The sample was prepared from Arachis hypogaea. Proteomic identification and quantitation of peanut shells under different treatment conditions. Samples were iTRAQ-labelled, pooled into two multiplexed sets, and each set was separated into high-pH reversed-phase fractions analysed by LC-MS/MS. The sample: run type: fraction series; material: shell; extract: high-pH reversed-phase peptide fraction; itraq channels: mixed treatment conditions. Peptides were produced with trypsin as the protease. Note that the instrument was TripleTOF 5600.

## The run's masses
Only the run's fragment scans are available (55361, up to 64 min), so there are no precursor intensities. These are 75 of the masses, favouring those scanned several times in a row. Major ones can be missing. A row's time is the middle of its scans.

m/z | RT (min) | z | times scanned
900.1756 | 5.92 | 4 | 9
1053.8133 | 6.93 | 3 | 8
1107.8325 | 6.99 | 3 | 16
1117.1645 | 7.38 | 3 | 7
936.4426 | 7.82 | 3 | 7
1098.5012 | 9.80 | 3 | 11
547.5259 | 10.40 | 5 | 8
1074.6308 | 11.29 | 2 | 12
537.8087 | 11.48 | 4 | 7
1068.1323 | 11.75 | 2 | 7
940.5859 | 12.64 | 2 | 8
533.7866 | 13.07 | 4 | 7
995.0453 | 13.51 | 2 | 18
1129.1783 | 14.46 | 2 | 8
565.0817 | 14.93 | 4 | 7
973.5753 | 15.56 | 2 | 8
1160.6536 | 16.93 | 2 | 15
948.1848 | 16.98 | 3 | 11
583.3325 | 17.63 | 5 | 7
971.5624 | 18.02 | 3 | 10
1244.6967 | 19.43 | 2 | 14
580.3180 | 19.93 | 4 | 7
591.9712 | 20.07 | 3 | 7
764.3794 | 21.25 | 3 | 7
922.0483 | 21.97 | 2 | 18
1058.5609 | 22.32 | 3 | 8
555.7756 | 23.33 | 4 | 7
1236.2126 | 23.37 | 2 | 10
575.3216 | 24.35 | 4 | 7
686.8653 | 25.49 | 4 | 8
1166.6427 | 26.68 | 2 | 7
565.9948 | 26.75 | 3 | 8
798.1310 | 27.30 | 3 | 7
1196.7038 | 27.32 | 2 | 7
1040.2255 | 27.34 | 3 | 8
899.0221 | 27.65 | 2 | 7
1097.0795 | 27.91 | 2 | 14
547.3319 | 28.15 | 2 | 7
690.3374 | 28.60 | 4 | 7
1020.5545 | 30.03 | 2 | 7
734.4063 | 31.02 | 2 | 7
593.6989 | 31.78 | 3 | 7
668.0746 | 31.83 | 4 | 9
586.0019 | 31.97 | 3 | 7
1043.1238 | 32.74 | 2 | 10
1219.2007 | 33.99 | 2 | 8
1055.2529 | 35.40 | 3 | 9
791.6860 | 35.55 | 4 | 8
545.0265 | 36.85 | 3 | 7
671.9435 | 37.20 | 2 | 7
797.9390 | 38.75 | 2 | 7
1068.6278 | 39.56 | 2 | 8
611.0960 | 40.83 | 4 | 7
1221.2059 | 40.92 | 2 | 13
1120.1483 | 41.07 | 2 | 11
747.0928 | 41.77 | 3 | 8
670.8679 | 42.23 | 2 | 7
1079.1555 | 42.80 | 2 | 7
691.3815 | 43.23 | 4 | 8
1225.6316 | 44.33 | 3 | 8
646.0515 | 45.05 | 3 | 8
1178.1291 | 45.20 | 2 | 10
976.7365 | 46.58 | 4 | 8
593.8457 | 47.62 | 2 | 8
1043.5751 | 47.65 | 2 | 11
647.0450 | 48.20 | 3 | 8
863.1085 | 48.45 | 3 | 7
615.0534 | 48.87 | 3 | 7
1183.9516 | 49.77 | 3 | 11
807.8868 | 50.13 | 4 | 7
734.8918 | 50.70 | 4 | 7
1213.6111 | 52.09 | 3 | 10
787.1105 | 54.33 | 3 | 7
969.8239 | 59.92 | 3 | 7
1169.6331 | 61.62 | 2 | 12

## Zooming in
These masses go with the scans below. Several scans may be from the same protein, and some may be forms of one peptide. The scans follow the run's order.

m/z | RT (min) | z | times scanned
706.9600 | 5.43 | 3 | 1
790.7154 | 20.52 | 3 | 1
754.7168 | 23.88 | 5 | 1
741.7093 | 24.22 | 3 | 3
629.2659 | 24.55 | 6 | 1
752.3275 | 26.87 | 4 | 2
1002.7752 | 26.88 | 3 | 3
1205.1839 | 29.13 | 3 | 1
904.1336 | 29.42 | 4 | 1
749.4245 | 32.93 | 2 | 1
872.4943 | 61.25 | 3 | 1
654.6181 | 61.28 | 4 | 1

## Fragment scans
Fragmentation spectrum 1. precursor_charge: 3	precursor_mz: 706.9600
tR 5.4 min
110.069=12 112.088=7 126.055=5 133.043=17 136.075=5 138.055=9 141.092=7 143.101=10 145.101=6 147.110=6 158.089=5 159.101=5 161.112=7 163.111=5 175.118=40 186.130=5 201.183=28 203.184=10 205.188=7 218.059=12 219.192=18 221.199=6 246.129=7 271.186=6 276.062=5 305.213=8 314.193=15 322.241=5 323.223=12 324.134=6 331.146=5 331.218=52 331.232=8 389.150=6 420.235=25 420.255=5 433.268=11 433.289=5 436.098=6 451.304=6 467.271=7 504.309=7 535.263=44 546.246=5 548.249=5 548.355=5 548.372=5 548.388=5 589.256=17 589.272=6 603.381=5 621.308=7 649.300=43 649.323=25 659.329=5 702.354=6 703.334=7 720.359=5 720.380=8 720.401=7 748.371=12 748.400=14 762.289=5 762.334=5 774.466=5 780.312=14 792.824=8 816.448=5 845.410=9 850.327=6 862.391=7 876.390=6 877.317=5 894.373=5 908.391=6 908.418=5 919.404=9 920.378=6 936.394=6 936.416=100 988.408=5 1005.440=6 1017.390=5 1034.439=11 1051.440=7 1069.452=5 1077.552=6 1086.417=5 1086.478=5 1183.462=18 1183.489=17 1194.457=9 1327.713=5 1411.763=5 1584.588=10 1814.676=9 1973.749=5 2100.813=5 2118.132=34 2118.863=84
Ranked matches: {"(itraq8)-DDNVC(cam)C(cam)N(deam)GC(cam)LC(cam)DRR": "99%"}
Source protein: Bowman-Birk type proteinase inhibitor A-II (P01066)
Fragment matches: y1 175.118 | y2 331.218 | y7 936.416 | y8 1051.440 | y12 1584.588 | y12^2 792.824 | y13^2 850.327 | b1 420.235 | b2 535.263 | b3 649.300 | b4 748.371 | b5 908.418 | b7 1183.462 | y1-17 158.089 | y2-17 314.193 | y4-17 589.256 | y7-17 919.404 | y9-17 1194.457 | a3 621.308 | a4 720.380 | prec 2118.863 | C(cam) immonium 133.043 | cleaved tag 305.213

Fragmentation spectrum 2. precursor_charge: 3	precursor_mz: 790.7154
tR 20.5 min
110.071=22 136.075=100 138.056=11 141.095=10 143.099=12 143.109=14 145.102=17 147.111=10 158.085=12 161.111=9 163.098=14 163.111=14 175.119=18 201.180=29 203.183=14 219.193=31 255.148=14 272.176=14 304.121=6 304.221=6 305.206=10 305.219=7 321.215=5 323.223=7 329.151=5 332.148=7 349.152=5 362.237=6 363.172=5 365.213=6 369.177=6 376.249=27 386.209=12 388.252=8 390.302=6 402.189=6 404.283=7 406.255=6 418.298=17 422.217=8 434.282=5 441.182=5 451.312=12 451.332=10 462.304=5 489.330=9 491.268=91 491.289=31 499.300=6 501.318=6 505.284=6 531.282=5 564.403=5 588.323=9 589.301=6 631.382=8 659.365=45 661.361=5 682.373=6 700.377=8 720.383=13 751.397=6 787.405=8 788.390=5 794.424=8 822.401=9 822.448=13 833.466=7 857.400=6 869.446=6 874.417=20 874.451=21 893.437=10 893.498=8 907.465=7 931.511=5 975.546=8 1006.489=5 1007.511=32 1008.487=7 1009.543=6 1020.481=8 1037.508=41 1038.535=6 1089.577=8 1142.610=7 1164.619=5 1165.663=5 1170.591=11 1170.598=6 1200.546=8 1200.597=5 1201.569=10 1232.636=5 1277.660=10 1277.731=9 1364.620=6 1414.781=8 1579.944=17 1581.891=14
Ranked matches: {"(itraq8)-ADPAYANYYYSSSNLNPR": "99%"}
Source protein: PUM-HD domain-containing protein (Ahy_B07g087746, A0A444YCV7)
Fragment matches: y1 175.119 | y2 272.176 | y3 386.209 | y4 499.300 | y6 700.377 | y7 787.405 | y8 874.451 | y9 1037.508 | y10 1200.546 | b1 376.249 | b2 491.268 | b3 588.323 | b4 659.365 | b7 1007.511 | b8 1170.591 | y2-17 255.148 | y6-18 682.373 | y8-17 857.400 | y9-17 1020.481 | int(YAN) 349.152 | Y immonium 136.075

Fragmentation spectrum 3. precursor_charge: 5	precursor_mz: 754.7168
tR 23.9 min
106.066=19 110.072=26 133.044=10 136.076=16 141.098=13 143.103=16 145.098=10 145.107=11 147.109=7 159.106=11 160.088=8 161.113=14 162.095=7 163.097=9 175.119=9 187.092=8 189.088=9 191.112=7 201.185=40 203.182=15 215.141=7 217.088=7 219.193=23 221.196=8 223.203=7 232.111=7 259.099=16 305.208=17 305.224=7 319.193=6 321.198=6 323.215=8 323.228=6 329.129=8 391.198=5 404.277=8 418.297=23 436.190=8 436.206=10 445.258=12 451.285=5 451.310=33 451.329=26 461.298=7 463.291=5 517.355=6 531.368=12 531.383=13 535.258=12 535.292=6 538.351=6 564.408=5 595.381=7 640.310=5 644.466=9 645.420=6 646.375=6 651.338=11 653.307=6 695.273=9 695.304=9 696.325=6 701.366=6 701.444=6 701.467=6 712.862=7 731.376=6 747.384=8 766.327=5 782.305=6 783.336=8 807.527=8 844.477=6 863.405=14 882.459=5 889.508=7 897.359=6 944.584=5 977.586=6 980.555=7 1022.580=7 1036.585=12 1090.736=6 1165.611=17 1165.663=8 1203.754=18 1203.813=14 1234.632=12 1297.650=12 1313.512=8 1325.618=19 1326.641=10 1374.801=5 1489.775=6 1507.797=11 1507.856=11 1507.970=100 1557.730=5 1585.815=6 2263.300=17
Ranked matches: {"(itraq8)-RAPPYFEC(cam)VC(cam)VDTFDHC(cam)PASC(cam)NSC(cam)VC(cam)TR": "90%"}
Source protein: Bowman-Birk type proteinase inhibitor A-II (P01066)
Fragment matches: y1 175.119 | y3 436.190 | y4 535.258 | y5 695.304 | y6 782.305 | b5 889.508 | b5^2 445.258 | b6 1036.585 | b7 1165.611 | b8 1325.618 | b9^2 712.862 | a8 1297.650 | H immonium 110.072 | Y immonium 136.076 | cleaved tag 305.208

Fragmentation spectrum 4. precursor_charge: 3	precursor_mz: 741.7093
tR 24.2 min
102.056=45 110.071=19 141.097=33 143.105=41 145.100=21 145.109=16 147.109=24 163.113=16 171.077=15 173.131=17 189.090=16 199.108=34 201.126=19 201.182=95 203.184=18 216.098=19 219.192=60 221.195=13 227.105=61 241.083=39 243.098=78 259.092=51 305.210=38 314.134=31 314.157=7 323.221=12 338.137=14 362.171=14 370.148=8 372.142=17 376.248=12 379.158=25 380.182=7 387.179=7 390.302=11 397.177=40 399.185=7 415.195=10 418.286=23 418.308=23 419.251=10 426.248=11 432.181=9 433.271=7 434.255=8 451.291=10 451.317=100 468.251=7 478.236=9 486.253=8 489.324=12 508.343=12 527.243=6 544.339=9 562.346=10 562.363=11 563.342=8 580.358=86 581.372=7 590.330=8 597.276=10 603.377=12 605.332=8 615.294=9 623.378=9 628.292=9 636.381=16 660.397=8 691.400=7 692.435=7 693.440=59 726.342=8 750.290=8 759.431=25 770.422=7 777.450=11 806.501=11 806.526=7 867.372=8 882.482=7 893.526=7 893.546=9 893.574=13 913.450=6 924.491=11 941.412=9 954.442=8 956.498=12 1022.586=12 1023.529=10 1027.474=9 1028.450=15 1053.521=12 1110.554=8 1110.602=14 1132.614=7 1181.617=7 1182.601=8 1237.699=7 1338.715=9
Ranked matches: {"(ac)-AEEPESTVTSQESLIEK(itraq8)": "99%"}
Source protein: Reticulon-like protein (Ahy_A02g009842, A0A445EI82)
Fragment matches: y1 451.317 | y2 580.358 | y3 693.440 | y4 806.526 | y5 893.574 | y6 1022.586 | y8 1237.699 | y9 1338.715 | b2 243.098 | b3 372.142 | y2-18 562.346 | y2-17 563.342 | b8-18 867.372 | int(PES) 314.134 | int(PESTVT) 615.294 | E immonium 102.056 | cleaved tag 305.210

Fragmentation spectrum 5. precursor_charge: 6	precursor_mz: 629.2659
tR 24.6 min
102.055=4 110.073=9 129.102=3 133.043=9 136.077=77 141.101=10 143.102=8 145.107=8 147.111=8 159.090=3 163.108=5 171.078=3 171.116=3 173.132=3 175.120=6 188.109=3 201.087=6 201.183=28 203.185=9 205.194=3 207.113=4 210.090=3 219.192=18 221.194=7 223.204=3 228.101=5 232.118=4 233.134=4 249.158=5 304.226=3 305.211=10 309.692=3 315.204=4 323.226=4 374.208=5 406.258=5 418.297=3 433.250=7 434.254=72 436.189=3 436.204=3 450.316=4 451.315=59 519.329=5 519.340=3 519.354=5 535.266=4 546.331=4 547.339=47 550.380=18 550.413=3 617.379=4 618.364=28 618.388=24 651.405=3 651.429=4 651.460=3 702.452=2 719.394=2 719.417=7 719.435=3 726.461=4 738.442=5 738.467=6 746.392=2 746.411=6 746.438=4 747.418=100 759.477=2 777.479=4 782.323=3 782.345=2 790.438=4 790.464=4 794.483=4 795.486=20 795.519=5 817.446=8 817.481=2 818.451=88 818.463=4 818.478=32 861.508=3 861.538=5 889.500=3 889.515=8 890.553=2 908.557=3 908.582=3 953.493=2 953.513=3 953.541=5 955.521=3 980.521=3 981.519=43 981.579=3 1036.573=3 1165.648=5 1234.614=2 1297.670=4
Ranked matches: {"(itraq8)-RAPPYFEC(cam)VC(cam)VDTFDHC(cam)PASC(cam)NSC(cam)VC(cam)TR isolated at M+1": "20%", "(itraq8)-RAPPYFEC(cam)VC(cam)VDTFDHC(cam)PASC(cam)N(deam)SC(cam)VC(cam)TR": "5%"}
Deamidation and a 13C precursor both add about 1 Da.
Source protein: Bowman-Birk type proteinase inhibitor A-II (P01066), if the peptide is right
Fragment matches for the first candidate: y1 175.120 | y3 436.204 | y4 535.266 | y6 782.323 | b3^2 315.204 | b4 726.461 | b5 889.515 | b6 1036.573 | b7 1165.648 | y3-17^2 210.090 | E immonium 102.055 | H immonium 110.073 | C(cam) immonium 133.043 | Y immonium 136.077 | cleaved tag 305.211

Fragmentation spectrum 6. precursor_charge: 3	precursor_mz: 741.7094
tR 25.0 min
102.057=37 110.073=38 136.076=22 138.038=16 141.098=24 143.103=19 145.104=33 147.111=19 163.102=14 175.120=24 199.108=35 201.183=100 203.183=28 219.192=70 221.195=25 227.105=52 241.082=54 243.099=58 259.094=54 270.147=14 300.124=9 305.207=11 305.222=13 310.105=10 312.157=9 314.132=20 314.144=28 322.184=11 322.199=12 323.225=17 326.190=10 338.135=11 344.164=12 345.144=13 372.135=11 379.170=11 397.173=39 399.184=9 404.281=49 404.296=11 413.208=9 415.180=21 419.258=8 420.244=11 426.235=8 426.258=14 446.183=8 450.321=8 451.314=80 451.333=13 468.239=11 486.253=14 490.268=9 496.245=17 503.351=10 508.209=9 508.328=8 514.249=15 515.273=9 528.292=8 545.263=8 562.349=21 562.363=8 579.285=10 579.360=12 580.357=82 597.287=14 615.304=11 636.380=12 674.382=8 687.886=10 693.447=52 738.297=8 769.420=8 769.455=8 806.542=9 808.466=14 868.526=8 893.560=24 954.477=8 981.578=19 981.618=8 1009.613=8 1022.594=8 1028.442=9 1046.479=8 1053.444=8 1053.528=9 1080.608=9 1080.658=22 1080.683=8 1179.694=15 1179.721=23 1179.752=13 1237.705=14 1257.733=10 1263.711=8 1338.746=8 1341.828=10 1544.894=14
The same precursor as scan 4. The peaks in common include that scan's b3, y1, y2, y3, y4, y5, y6 and y8.
Ranked matches: {"(ac)-AEEPESTVTSQESLIEK(itraq8)": "99%"}
Source protein: Reticulon-like protein (Ahy_A02g009842, A0A445EI82)
Fragment matches: y1 451.314 | y2 580.357 | y3 693.447 | y4 806.542 | y5 893.560 | y6 1022.594 | y8 1237.705 | y9 1338.746 | b2 243.099 | b3 372.135 | y2-18 562.349 | E immonium 102.057

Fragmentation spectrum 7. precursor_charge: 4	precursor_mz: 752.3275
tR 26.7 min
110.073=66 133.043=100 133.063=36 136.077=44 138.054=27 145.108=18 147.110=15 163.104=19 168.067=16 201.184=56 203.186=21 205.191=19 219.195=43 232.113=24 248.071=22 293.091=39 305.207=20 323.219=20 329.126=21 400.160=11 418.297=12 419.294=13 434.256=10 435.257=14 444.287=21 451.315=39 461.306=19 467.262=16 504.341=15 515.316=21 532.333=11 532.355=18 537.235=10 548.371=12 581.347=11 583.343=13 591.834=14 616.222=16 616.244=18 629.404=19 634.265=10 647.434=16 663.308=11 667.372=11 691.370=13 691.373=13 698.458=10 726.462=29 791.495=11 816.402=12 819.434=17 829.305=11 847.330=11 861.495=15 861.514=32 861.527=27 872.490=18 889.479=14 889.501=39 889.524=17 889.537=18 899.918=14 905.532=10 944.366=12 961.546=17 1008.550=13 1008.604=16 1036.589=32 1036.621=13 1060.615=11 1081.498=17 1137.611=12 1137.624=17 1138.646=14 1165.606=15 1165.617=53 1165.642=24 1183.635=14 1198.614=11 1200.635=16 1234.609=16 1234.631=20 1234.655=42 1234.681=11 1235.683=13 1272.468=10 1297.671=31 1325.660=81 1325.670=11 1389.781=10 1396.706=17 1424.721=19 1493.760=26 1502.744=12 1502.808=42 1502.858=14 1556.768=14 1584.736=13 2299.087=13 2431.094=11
Ranked matches: {"(itraq8)-RAPPYFEC(cam)VC(cam)VDTFDHC(cam)PASC(cam)N": "99%"}
Source protein: Bowman-Birk type proteinase inhibitor A-II (P01066)
Fragment matches: y1 133.063 | y2 293.091 | b1 461.306 | b2 532.355 | b3 629.404 | b4 726.462 | b5 889.524 | b6 1036.589 | b7 1165.642 | b8 1325.660 | b9 1424.721 | b10 1584.736 | b12^2 899.918 | b15^2 1081.498 | b16 2299.087 | b2-17 515.316 | b5-17 872.490 | a4 698.458 | a5 861.527 | a8 1297.671 | a10 1556.768 | int(C(cam)PA) 329.126 | int(FDH) 400.160 | int(PYFE) 537.235 | H immonium 110.073 | C(cam) immonium 133.043 | Y immonium 136.077

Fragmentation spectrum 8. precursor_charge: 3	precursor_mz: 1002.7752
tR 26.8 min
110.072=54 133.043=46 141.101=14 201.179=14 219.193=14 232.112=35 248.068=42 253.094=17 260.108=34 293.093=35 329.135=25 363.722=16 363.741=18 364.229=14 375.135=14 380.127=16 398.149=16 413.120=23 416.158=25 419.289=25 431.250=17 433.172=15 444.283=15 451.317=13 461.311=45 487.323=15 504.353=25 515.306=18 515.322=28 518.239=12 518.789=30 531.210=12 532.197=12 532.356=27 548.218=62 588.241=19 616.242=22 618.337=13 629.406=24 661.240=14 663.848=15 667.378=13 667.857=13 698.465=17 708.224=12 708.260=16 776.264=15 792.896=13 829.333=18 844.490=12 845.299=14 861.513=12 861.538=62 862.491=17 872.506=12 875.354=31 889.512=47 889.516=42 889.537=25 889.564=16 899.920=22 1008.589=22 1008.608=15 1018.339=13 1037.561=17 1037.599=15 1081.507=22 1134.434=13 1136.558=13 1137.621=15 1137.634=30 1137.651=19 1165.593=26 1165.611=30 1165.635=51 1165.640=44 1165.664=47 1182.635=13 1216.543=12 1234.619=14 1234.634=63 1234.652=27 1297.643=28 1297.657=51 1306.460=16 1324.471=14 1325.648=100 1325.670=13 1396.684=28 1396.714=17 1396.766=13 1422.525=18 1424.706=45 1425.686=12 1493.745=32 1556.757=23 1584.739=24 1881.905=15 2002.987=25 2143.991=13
The same neutral mass as scan 7, at another charge and at about the same time. The peaks in common include scan 7's b5, b7, b8, b9, b10, b12^2, b15^2 and y2.
Ranked matches: {"(itraq8)-RAPPYFEC(cam)VC(cam)VDTFDHC(cam)PASC(cam)N": "99%"}
Source protein: Bowman-Birk type proteinase inhibitor A-II (P01066)
Fragment matches: y2 293.093 | y3 380.127 | y5 548.218 | y7 845.299 | y12 1422.525 | b1 461.311 | b2 532.356 | b3 629.406 | b5 889.516 | b6^2 518.789 | b7 1165.635 | b8 1325.670 | b9 1424.706 | b10 1584.739 | b10^2 792.896 | b12^2 899.920 | b15^2 1081.507 | y11-17 1306.460 | b2-17 515.322 | b5-17 872.506 | b13-18 1881.905 | b15-18 2143.991 | a2 504.353 | a7 1137.634 | int(C(cam)VD) 375.135 | int(C(cam)PAS) 416.158 | H immonium 110.072 | C(cam) immonium 133.043

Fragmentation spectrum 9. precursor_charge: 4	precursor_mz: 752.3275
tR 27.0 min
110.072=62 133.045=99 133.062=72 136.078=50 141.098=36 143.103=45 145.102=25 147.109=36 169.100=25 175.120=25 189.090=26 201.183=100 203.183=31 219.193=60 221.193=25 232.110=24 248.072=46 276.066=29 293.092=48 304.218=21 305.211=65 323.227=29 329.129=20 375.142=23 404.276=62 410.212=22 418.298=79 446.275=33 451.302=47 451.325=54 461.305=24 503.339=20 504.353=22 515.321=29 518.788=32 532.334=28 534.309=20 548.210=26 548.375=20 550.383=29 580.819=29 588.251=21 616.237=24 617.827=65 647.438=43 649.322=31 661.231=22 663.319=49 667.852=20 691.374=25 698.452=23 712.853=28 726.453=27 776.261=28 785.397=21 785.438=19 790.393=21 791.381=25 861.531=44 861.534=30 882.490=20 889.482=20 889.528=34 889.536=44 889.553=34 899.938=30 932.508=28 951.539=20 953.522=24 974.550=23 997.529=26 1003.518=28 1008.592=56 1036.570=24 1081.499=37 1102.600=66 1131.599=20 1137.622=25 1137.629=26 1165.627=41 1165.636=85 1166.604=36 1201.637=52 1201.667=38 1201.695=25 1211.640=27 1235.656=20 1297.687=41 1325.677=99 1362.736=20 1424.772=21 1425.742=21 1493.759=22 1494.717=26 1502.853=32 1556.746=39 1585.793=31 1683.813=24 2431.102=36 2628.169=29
The same precursor as scan 7 and at about the same time. Recurring here: scan 7's b5, b6, b7, b8, b12^2, b15^2, y1 and y2.
Ranked matches: {"(itraq8)-RAPPYFEC(cam)VC(cam)VDTFDHC(cam)PASC(cam)N": "99%"}
Source protein: Bowman-Birk type proteinase inhibitor A-II (P01066)
Fragment matches: y1 133.062 | y2 293.092 | y5 548.210 | b1 461.305 | b4 726.453 | b5 889.528 | b6 1036.570 | b6^2 518.788 | b7 1165.627 | b8 1325.677 | b11 1683.813 | b12^2 899.938 | b15^2 1081.499 | y2-17 276.066 | b2-17 515.321 | a2 504.353 | a6 1008.592 | a7 1137.629 | int(C(cam)PA) 329.129 | H immonium 110.072 | Y immonium 136.078 | cleaved tag 305.211

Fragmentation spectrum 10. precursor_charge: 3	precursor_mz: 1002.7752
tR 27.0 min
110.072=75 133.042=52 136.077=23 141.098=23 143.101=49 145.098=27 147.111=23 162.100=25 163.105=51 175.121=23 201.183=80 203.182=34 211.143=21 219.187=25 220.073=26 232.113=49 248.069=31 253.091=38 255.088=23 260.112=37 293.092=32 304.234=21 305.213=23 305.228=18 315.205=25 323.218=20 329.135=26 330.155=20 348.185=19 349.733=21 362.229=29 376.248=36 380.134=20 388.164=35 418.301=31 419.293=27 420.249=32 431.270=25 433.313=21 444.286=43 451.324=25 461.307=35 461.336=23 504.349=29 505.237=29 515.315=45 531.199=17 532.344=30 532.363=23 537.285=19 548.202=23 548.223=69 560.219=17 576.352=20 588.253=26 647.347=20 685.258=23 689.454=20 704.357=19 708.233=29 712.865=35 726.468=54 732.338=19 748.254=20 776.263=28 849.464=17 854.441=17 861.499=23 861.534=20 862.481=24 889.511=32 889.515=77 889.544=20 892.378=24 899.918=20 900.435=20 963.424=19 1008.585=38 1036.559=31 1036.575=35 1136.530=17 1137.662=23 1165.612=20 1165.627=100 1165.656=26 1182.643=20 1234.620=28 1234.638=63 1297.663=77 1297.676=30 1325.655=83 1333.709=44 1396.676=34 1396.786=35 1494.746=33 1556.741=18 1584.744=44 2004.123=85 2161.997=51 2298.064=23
The same precursor as scan 8 and at about the same time. Recurring here: that scan's b2, b5, b7, b8, b10, b12^2, y2 and y5.
Ranked matches: {"(itraq8)-RAPPYFEC(cam)VC(cam)VDTFDHC(cam)PASC(cam)N": "99%"}
Source protein: Bowman-Birk type proteinase inhibitor A-II (P01066)
Fragment matches: y2 293.092 | y5 548.223 | y6 708.233 | b1 461.307 | b2 532.344 | b3^2 315.205 | b4 726.468 | b5 889.515 | b6 1036.575 | b7 1165.627 | b8 1325.655 | b9^2 712.865 | b10 1584.744 | b12^2 899.918 | b15 2161.997 | b2-17 515.315 | b9-17^2 704.357 | a1 433.313 | a2 504.349 | a6 1008.585 | a8 1297.663 | H immonium 110.072 | C(cam) immonium 133.042 | Y immonium 136.077 | cleaved tag 305.213

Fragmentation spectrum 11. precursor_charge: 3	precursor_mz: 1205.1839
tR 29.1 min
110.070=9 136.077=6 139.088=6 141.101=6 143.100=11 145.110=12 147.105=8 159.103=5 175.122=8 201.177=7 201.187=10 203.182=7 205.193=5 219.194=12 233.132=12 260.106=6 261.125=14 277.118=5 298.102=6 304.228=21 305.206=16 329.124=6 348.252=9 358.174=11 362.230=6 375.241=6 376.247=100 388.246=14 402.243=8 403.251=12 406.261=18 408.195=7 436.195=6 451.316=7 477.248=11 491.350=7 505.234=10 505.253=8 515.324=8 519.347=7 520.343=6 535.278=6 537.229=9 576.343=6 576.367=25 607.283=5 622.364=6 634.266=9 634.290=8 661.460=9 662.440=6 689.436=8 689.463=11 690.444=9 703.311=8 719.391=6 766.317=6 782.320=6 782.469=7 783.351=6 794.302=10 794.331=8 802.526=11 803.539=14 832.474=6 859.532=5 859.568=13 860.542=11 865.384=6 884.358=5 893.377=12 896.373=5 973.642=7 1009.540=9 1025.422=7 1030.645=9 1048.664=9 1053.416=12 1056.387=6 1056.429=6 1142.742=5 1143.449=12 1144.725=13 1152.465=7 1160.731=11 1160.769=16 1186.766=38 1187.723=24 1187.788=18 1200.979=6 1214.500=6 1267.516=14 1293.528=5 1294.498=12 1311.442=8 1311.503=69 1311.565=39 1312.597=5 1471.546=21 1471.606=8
Relative to scan 3, this peptide measures about 156.02 Da lighter. Shared peaks include scan 3's y1, y3 and y6.
Ranked matches: {"(itraq8)-APPYFEC(cam)VC(cam)VDTFDHC(cam)PASC(cam)NSC(cam)VC(cam)TR": "90%"}
Source protein: Bowman-Birk type proteinase inhibitor A-II (P01066)
Fragment matches: y1 175.122 | y3 436.195 | y6 782.320 | y7 896.373 | y8 1056.387 | y9 1143.449 | y11 1311.503 | y12 1471.546 | b1 376.247 | b6 1009.540 | y11-18 1293.528 | y11-17 1294.498 | a1 348.252 | int(C(cam)PA) 329.124 | int(PPY) 358.174 | int(PYFE) 537.229 | H immonium 110.070 | Y immonium 136.077

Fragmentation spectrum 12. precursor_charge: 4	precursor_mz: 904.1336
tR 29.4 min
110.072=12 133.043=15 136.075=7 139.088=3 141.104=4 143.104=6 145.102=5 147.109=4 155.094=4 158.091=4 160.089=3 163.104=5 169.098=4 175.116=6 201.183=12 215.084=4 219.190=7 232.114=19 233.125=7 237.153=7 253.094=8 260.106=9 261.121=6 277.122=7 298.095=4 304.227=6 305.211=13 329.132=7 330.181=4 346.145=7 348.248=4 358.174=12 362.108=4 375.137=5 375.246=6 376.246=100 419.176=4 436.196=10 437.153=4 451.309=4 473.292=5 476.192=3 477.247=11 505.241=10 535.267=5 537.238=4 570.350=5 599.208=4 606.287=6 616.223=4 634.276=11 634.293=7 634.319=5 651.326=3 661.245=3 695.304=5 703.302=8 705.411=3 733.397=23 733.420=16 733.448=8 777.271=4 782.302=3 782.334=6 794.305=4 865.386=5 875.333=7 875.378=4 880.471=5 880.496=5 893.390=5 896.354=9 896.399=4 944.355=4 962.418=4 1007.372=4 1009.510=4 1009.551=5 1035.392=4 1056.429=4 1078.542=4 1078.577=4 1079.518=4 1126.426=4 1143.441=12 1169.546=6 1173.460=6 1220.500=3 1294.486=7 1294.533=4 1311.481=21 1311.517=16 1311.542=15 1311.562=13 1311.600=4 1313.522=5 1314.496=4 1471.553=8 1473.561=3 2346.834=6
Same neutral mass as scan 11, in a different charge state and at about the same time. Shared peaks include that scan's b1, y3, y6, y7, y9, y11 and y12.
Ranked matches: {"(itraq8)-APPYFEC(cam)VC(cam)VDTFDHC(cam)PASC(cam)NSC(cam)VC(cam)TR": "99%"}
Source protein: Bowman-Birk type proteinase inhibitor A-II (P01066)
Fragment matches: y1 175.116 | y3 436.196 | y4 535.267 | y5 695.304 | y6 782.334 | y7 896.354 | y9 1143.441 | y11 1311.517 | y12 1471.553 | y19^2 1173.460 | b1 376.246 | b3 570.350 | b4 733.420 | b5 880.496 | b6 1009.510 | b7 1169.546 | y1-17 158.091 | y3-17 419.176 | y9-17 1126.426 | y11-17 1294.486 | y17-17^2 1035.392 | a1 348.248 | int(PPY) 358.174 | int(PPYF) 505.241 | H immonium 110.072 | C(cam) immonium 133.043 | Y immonium 136.075 | cleaved tag 305.211

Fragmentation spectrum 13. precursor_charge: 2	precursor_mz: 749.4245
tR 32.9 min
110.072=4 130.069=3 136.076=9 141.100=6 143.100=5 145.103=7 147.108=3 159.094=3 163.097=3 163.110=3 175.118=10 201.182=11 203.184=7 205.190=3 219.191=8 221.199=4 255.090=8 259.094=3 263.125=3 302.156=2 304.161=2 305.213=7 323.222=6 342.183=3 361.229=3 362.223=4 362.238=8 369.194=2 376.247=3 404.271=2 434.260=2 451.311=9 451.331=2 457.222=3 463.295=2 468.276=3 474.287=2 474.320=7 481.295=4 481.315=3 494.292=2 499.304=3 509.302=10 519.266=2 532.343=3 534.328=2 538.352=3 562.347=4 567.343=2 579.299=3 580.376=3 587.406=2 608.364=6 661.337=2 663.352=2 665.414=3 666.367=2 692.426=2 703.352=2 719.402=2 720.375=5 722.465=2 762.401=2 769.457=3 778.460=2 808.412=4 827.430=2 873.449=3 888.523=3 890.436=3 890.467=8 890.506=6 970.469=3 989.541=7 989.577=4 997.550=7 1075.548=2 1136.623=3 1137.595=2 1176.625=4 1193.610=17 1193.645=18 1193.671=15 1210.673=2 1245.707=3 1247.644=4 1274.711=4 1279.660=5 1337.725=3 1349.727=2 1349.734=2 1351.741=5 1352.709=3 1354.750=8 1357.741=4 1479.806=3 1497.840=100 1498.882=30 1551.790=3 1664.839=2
Ranked matches: {"(itraq8)-GFVGLGGFGNIR": "99%"}
Source protein: CYTH domain-containing protein (Ahy_A01g001287, A0A445EMM1)
Fragment matches: y1 175.118 | y6 663.352 | y7 720.375 | y9 890.467 | y10 989.541 | y11 1136.623 | b1 362.238 | b2 509.302 | b3 608.364 | b5 778.460 | b10 1210.673 | y7-17 703.352 | y9-17 873.449 | b10-17 1193.610 | a2 481.315 | a3 580.376 | prec 1497.840 | cleaved tag 305.213

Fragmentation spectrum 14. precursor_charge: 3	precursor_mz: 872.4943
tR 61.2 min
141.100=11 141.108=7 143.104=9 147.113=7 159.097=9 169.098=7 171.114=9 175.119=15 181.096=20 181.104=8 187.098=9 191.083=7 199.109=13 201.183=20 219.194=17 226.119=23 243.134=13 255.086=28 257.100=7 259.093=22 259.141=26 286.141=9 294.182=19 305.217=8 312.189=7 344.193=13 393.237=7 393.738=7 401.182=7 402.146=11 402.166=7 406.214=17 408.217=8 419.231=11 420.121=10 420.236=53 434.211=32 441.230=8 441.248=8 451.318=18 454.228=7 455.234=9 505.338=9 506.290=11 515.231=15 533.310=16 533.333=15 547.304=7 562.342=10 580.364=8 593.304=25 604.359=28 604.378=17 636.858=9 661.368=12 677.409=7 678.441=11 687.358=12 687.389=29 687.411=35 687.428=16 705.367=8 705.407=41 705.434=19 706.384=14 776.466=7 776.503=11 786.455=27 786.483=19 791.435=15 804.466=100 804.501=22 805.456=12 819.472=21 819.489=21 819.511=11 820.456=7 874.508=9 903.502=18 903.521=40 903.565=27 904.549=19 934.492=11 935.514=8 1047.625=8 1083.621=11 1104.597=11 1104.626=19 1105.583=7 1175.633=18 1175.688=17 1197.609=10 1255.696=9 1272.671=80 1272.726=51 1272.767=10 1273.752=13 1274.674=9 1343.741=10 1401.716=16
Ranked matches: {"(itraq8)-DLATVVPTLEPAGLDLLSSMLR": "99%"}
Source protein: Mitogen-activated protein kinase (Ahy_A03g010488, A0A445DMH8)
Fragment matches: y1 175.119 | y5 593.304 | y6 706.384 | y7 819.472 | y8 934.492 | y10 1104.597 | y11 1175.633 | y12 1272.671 | y12^2 636.858 | y13 1401.716 | b1 420.236 | b2 533.333 | b3 604.359 | b4 705.407 | b5 804.466 | b6 903.521 | b10 1343.741 | b4-18 687.389 | b5-18 786.455 | b8-18 1083.621 | a4 677.409 | int(PAG) 226.119 | int(PTL) 312.189 | int(PTLE) 441.230 | int(PAGLD) 454.228

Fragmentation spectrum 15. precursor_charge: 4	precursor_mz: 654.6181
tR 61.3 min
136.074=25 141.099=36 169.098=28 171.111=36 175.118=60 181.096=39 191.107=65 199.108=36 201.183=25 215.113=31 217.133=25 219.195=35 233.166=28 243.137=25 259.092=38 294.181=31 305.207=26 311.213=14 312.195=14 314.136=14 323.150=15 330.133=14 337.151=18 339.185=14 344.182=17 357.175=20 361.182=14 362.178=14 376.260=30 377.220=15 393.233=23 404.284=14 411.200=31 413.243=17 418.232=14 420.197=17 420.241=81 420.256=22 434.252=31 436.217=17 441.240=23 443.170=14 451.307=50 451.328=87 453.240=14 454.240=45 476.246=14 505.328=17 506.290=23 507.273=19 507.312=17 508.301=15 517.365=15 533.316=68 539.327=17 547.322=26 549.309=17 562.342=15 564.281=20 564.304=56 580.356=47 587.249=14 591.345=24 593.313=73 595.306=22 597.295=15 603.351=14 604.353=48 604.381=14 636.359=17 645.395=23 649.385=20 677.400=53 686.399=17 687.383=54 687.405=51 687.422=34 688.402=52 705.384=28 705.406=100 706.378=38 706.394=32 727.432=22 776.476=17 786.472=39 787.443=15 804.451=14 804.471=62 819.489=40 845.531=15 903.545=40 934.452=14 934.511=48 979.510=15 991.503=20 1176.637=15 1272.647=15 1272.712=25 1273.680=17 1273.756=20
Same neutral mass as scan 14, in a different charge state and at about the same time. Recurring here: scan 14's b3, b4, b5, y1, y5, y6, y7 and y8.
Ranked matches: {"(itraq8)-DLATVVPTLEPAGLDLLSSMLR": "99%"}
Source protein: Mitogen-activated protein kinase (Ahy_A03g010488, A0A445DMH8)
Fragment matches: y1 175.118 | y5 593.313 | y6 706.394 | y7 819.489 | y8 934.511 | y12 1272.712 | b1 420.241 | b2 533.316 | b3 604.353 | b4 705.406 | b5 804.471 | b6 903.545 | b4-18 687.405 | b5-18 786.472 | a2 505.328 | int(PTL-18) 294.181 | int(PTL) 312.195 | int(TLE) 344.182 | int(AGLD) 357.175

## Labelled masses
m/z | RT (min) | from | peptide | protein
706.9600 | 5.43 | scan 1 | (itraq8)-DDNVC(cam)C(cam)N(deam)GC(cam)LC(cam)DRR | Bowman-Birk type proteinase inhibitor A-II (P01066)
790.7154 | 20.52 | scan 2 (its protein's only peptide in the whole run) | (itraq8)-ADPAYANYYYSSSNLNPR | PUM-HD domain-containing protein (A0A444YCV7) (rests on one peptide)
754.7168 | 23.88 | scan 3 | (itraq8)-RAPPYFEC(cam)VC(cam)VDTFDHC(cam)PASC(cam)NSC(cam)VC(cam)TR | Bowman-Birk type proteinase inhibitor A-II (P01066)
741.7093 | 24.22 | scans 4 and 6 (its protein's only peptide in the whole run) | (ac)-AEEPESTVTSQESLIEK(itraq8) | Reticulon-like protein (A0A445EI82) (rests on one peptide)
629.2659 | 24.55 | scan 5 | (itraq8)-RAPPYFEC(cam)VC(cam)VDTFDHC(cam)PASC(cam)NSC(cam)VC(cam)TR isolated at M+1 (only a guess) | Bowman-Birk type proteinase inhibitor A-II (P01066), if the peptide is right
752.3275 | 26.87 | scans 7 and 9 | (itraq8)-RAPPYFEC(cam)VC(cam)VDTFDHC(cam)PASC(cam)N | Bowman-Birk type proteinase inhibitor A-II (P01066)
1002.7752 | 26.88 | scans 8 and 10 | (itraq8)-RAPPYFEC(cam)VC(cam)VDTFDHC(cam)PASC(cam)N | Bowman-Birk type proteinase inhibitor A-II (P01066)
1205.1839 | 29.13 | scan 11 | (itraq8)-APPYFEC(cam)VC(cam)VDTFDHC(cam)PASC(cam)NSC(cam)VC(cam)TR | Bowman-Birk type proteinase inhibitor A-II (P01066)
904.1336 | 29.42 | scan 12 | (itraq8)-APPYFEC(cam)VC(cam)VDTFDHC(cam)PASC(cam)NSC(cam)VC(cam)TR | Bowman-Birk type proteinase inhibitor A-II (P01066)
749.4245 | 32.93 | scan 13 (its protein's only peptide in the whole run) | (itraq8)-GFVGLGGFGNIR | CYTH domain-containing protein (A0A445EMM1) (rests on one peptide)
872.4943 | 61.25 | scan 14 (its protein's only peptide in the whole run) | (itraq8)-DLATVVPTLEPAGLDLLSSMLR | Mitogen-activated protein kinase (A0A445DMH8) (rests on one peptide)
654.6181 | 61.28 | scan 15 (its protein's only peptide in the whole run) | (itraq8)-DLATVVPTLEPAGLDLLSSMLR | Mitogen-activated protein kinase (A0A445DMH8) (rests on one peptide)

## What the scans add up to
- Scans 1, 3, 7, 8, 9, 10, 11 and 12: 4 peptides of Bowman-Birk type proteinase inhibitor A-II (P01066). These scans cover residues 7-47 of its 70 residues. Scan 5 may belong here too.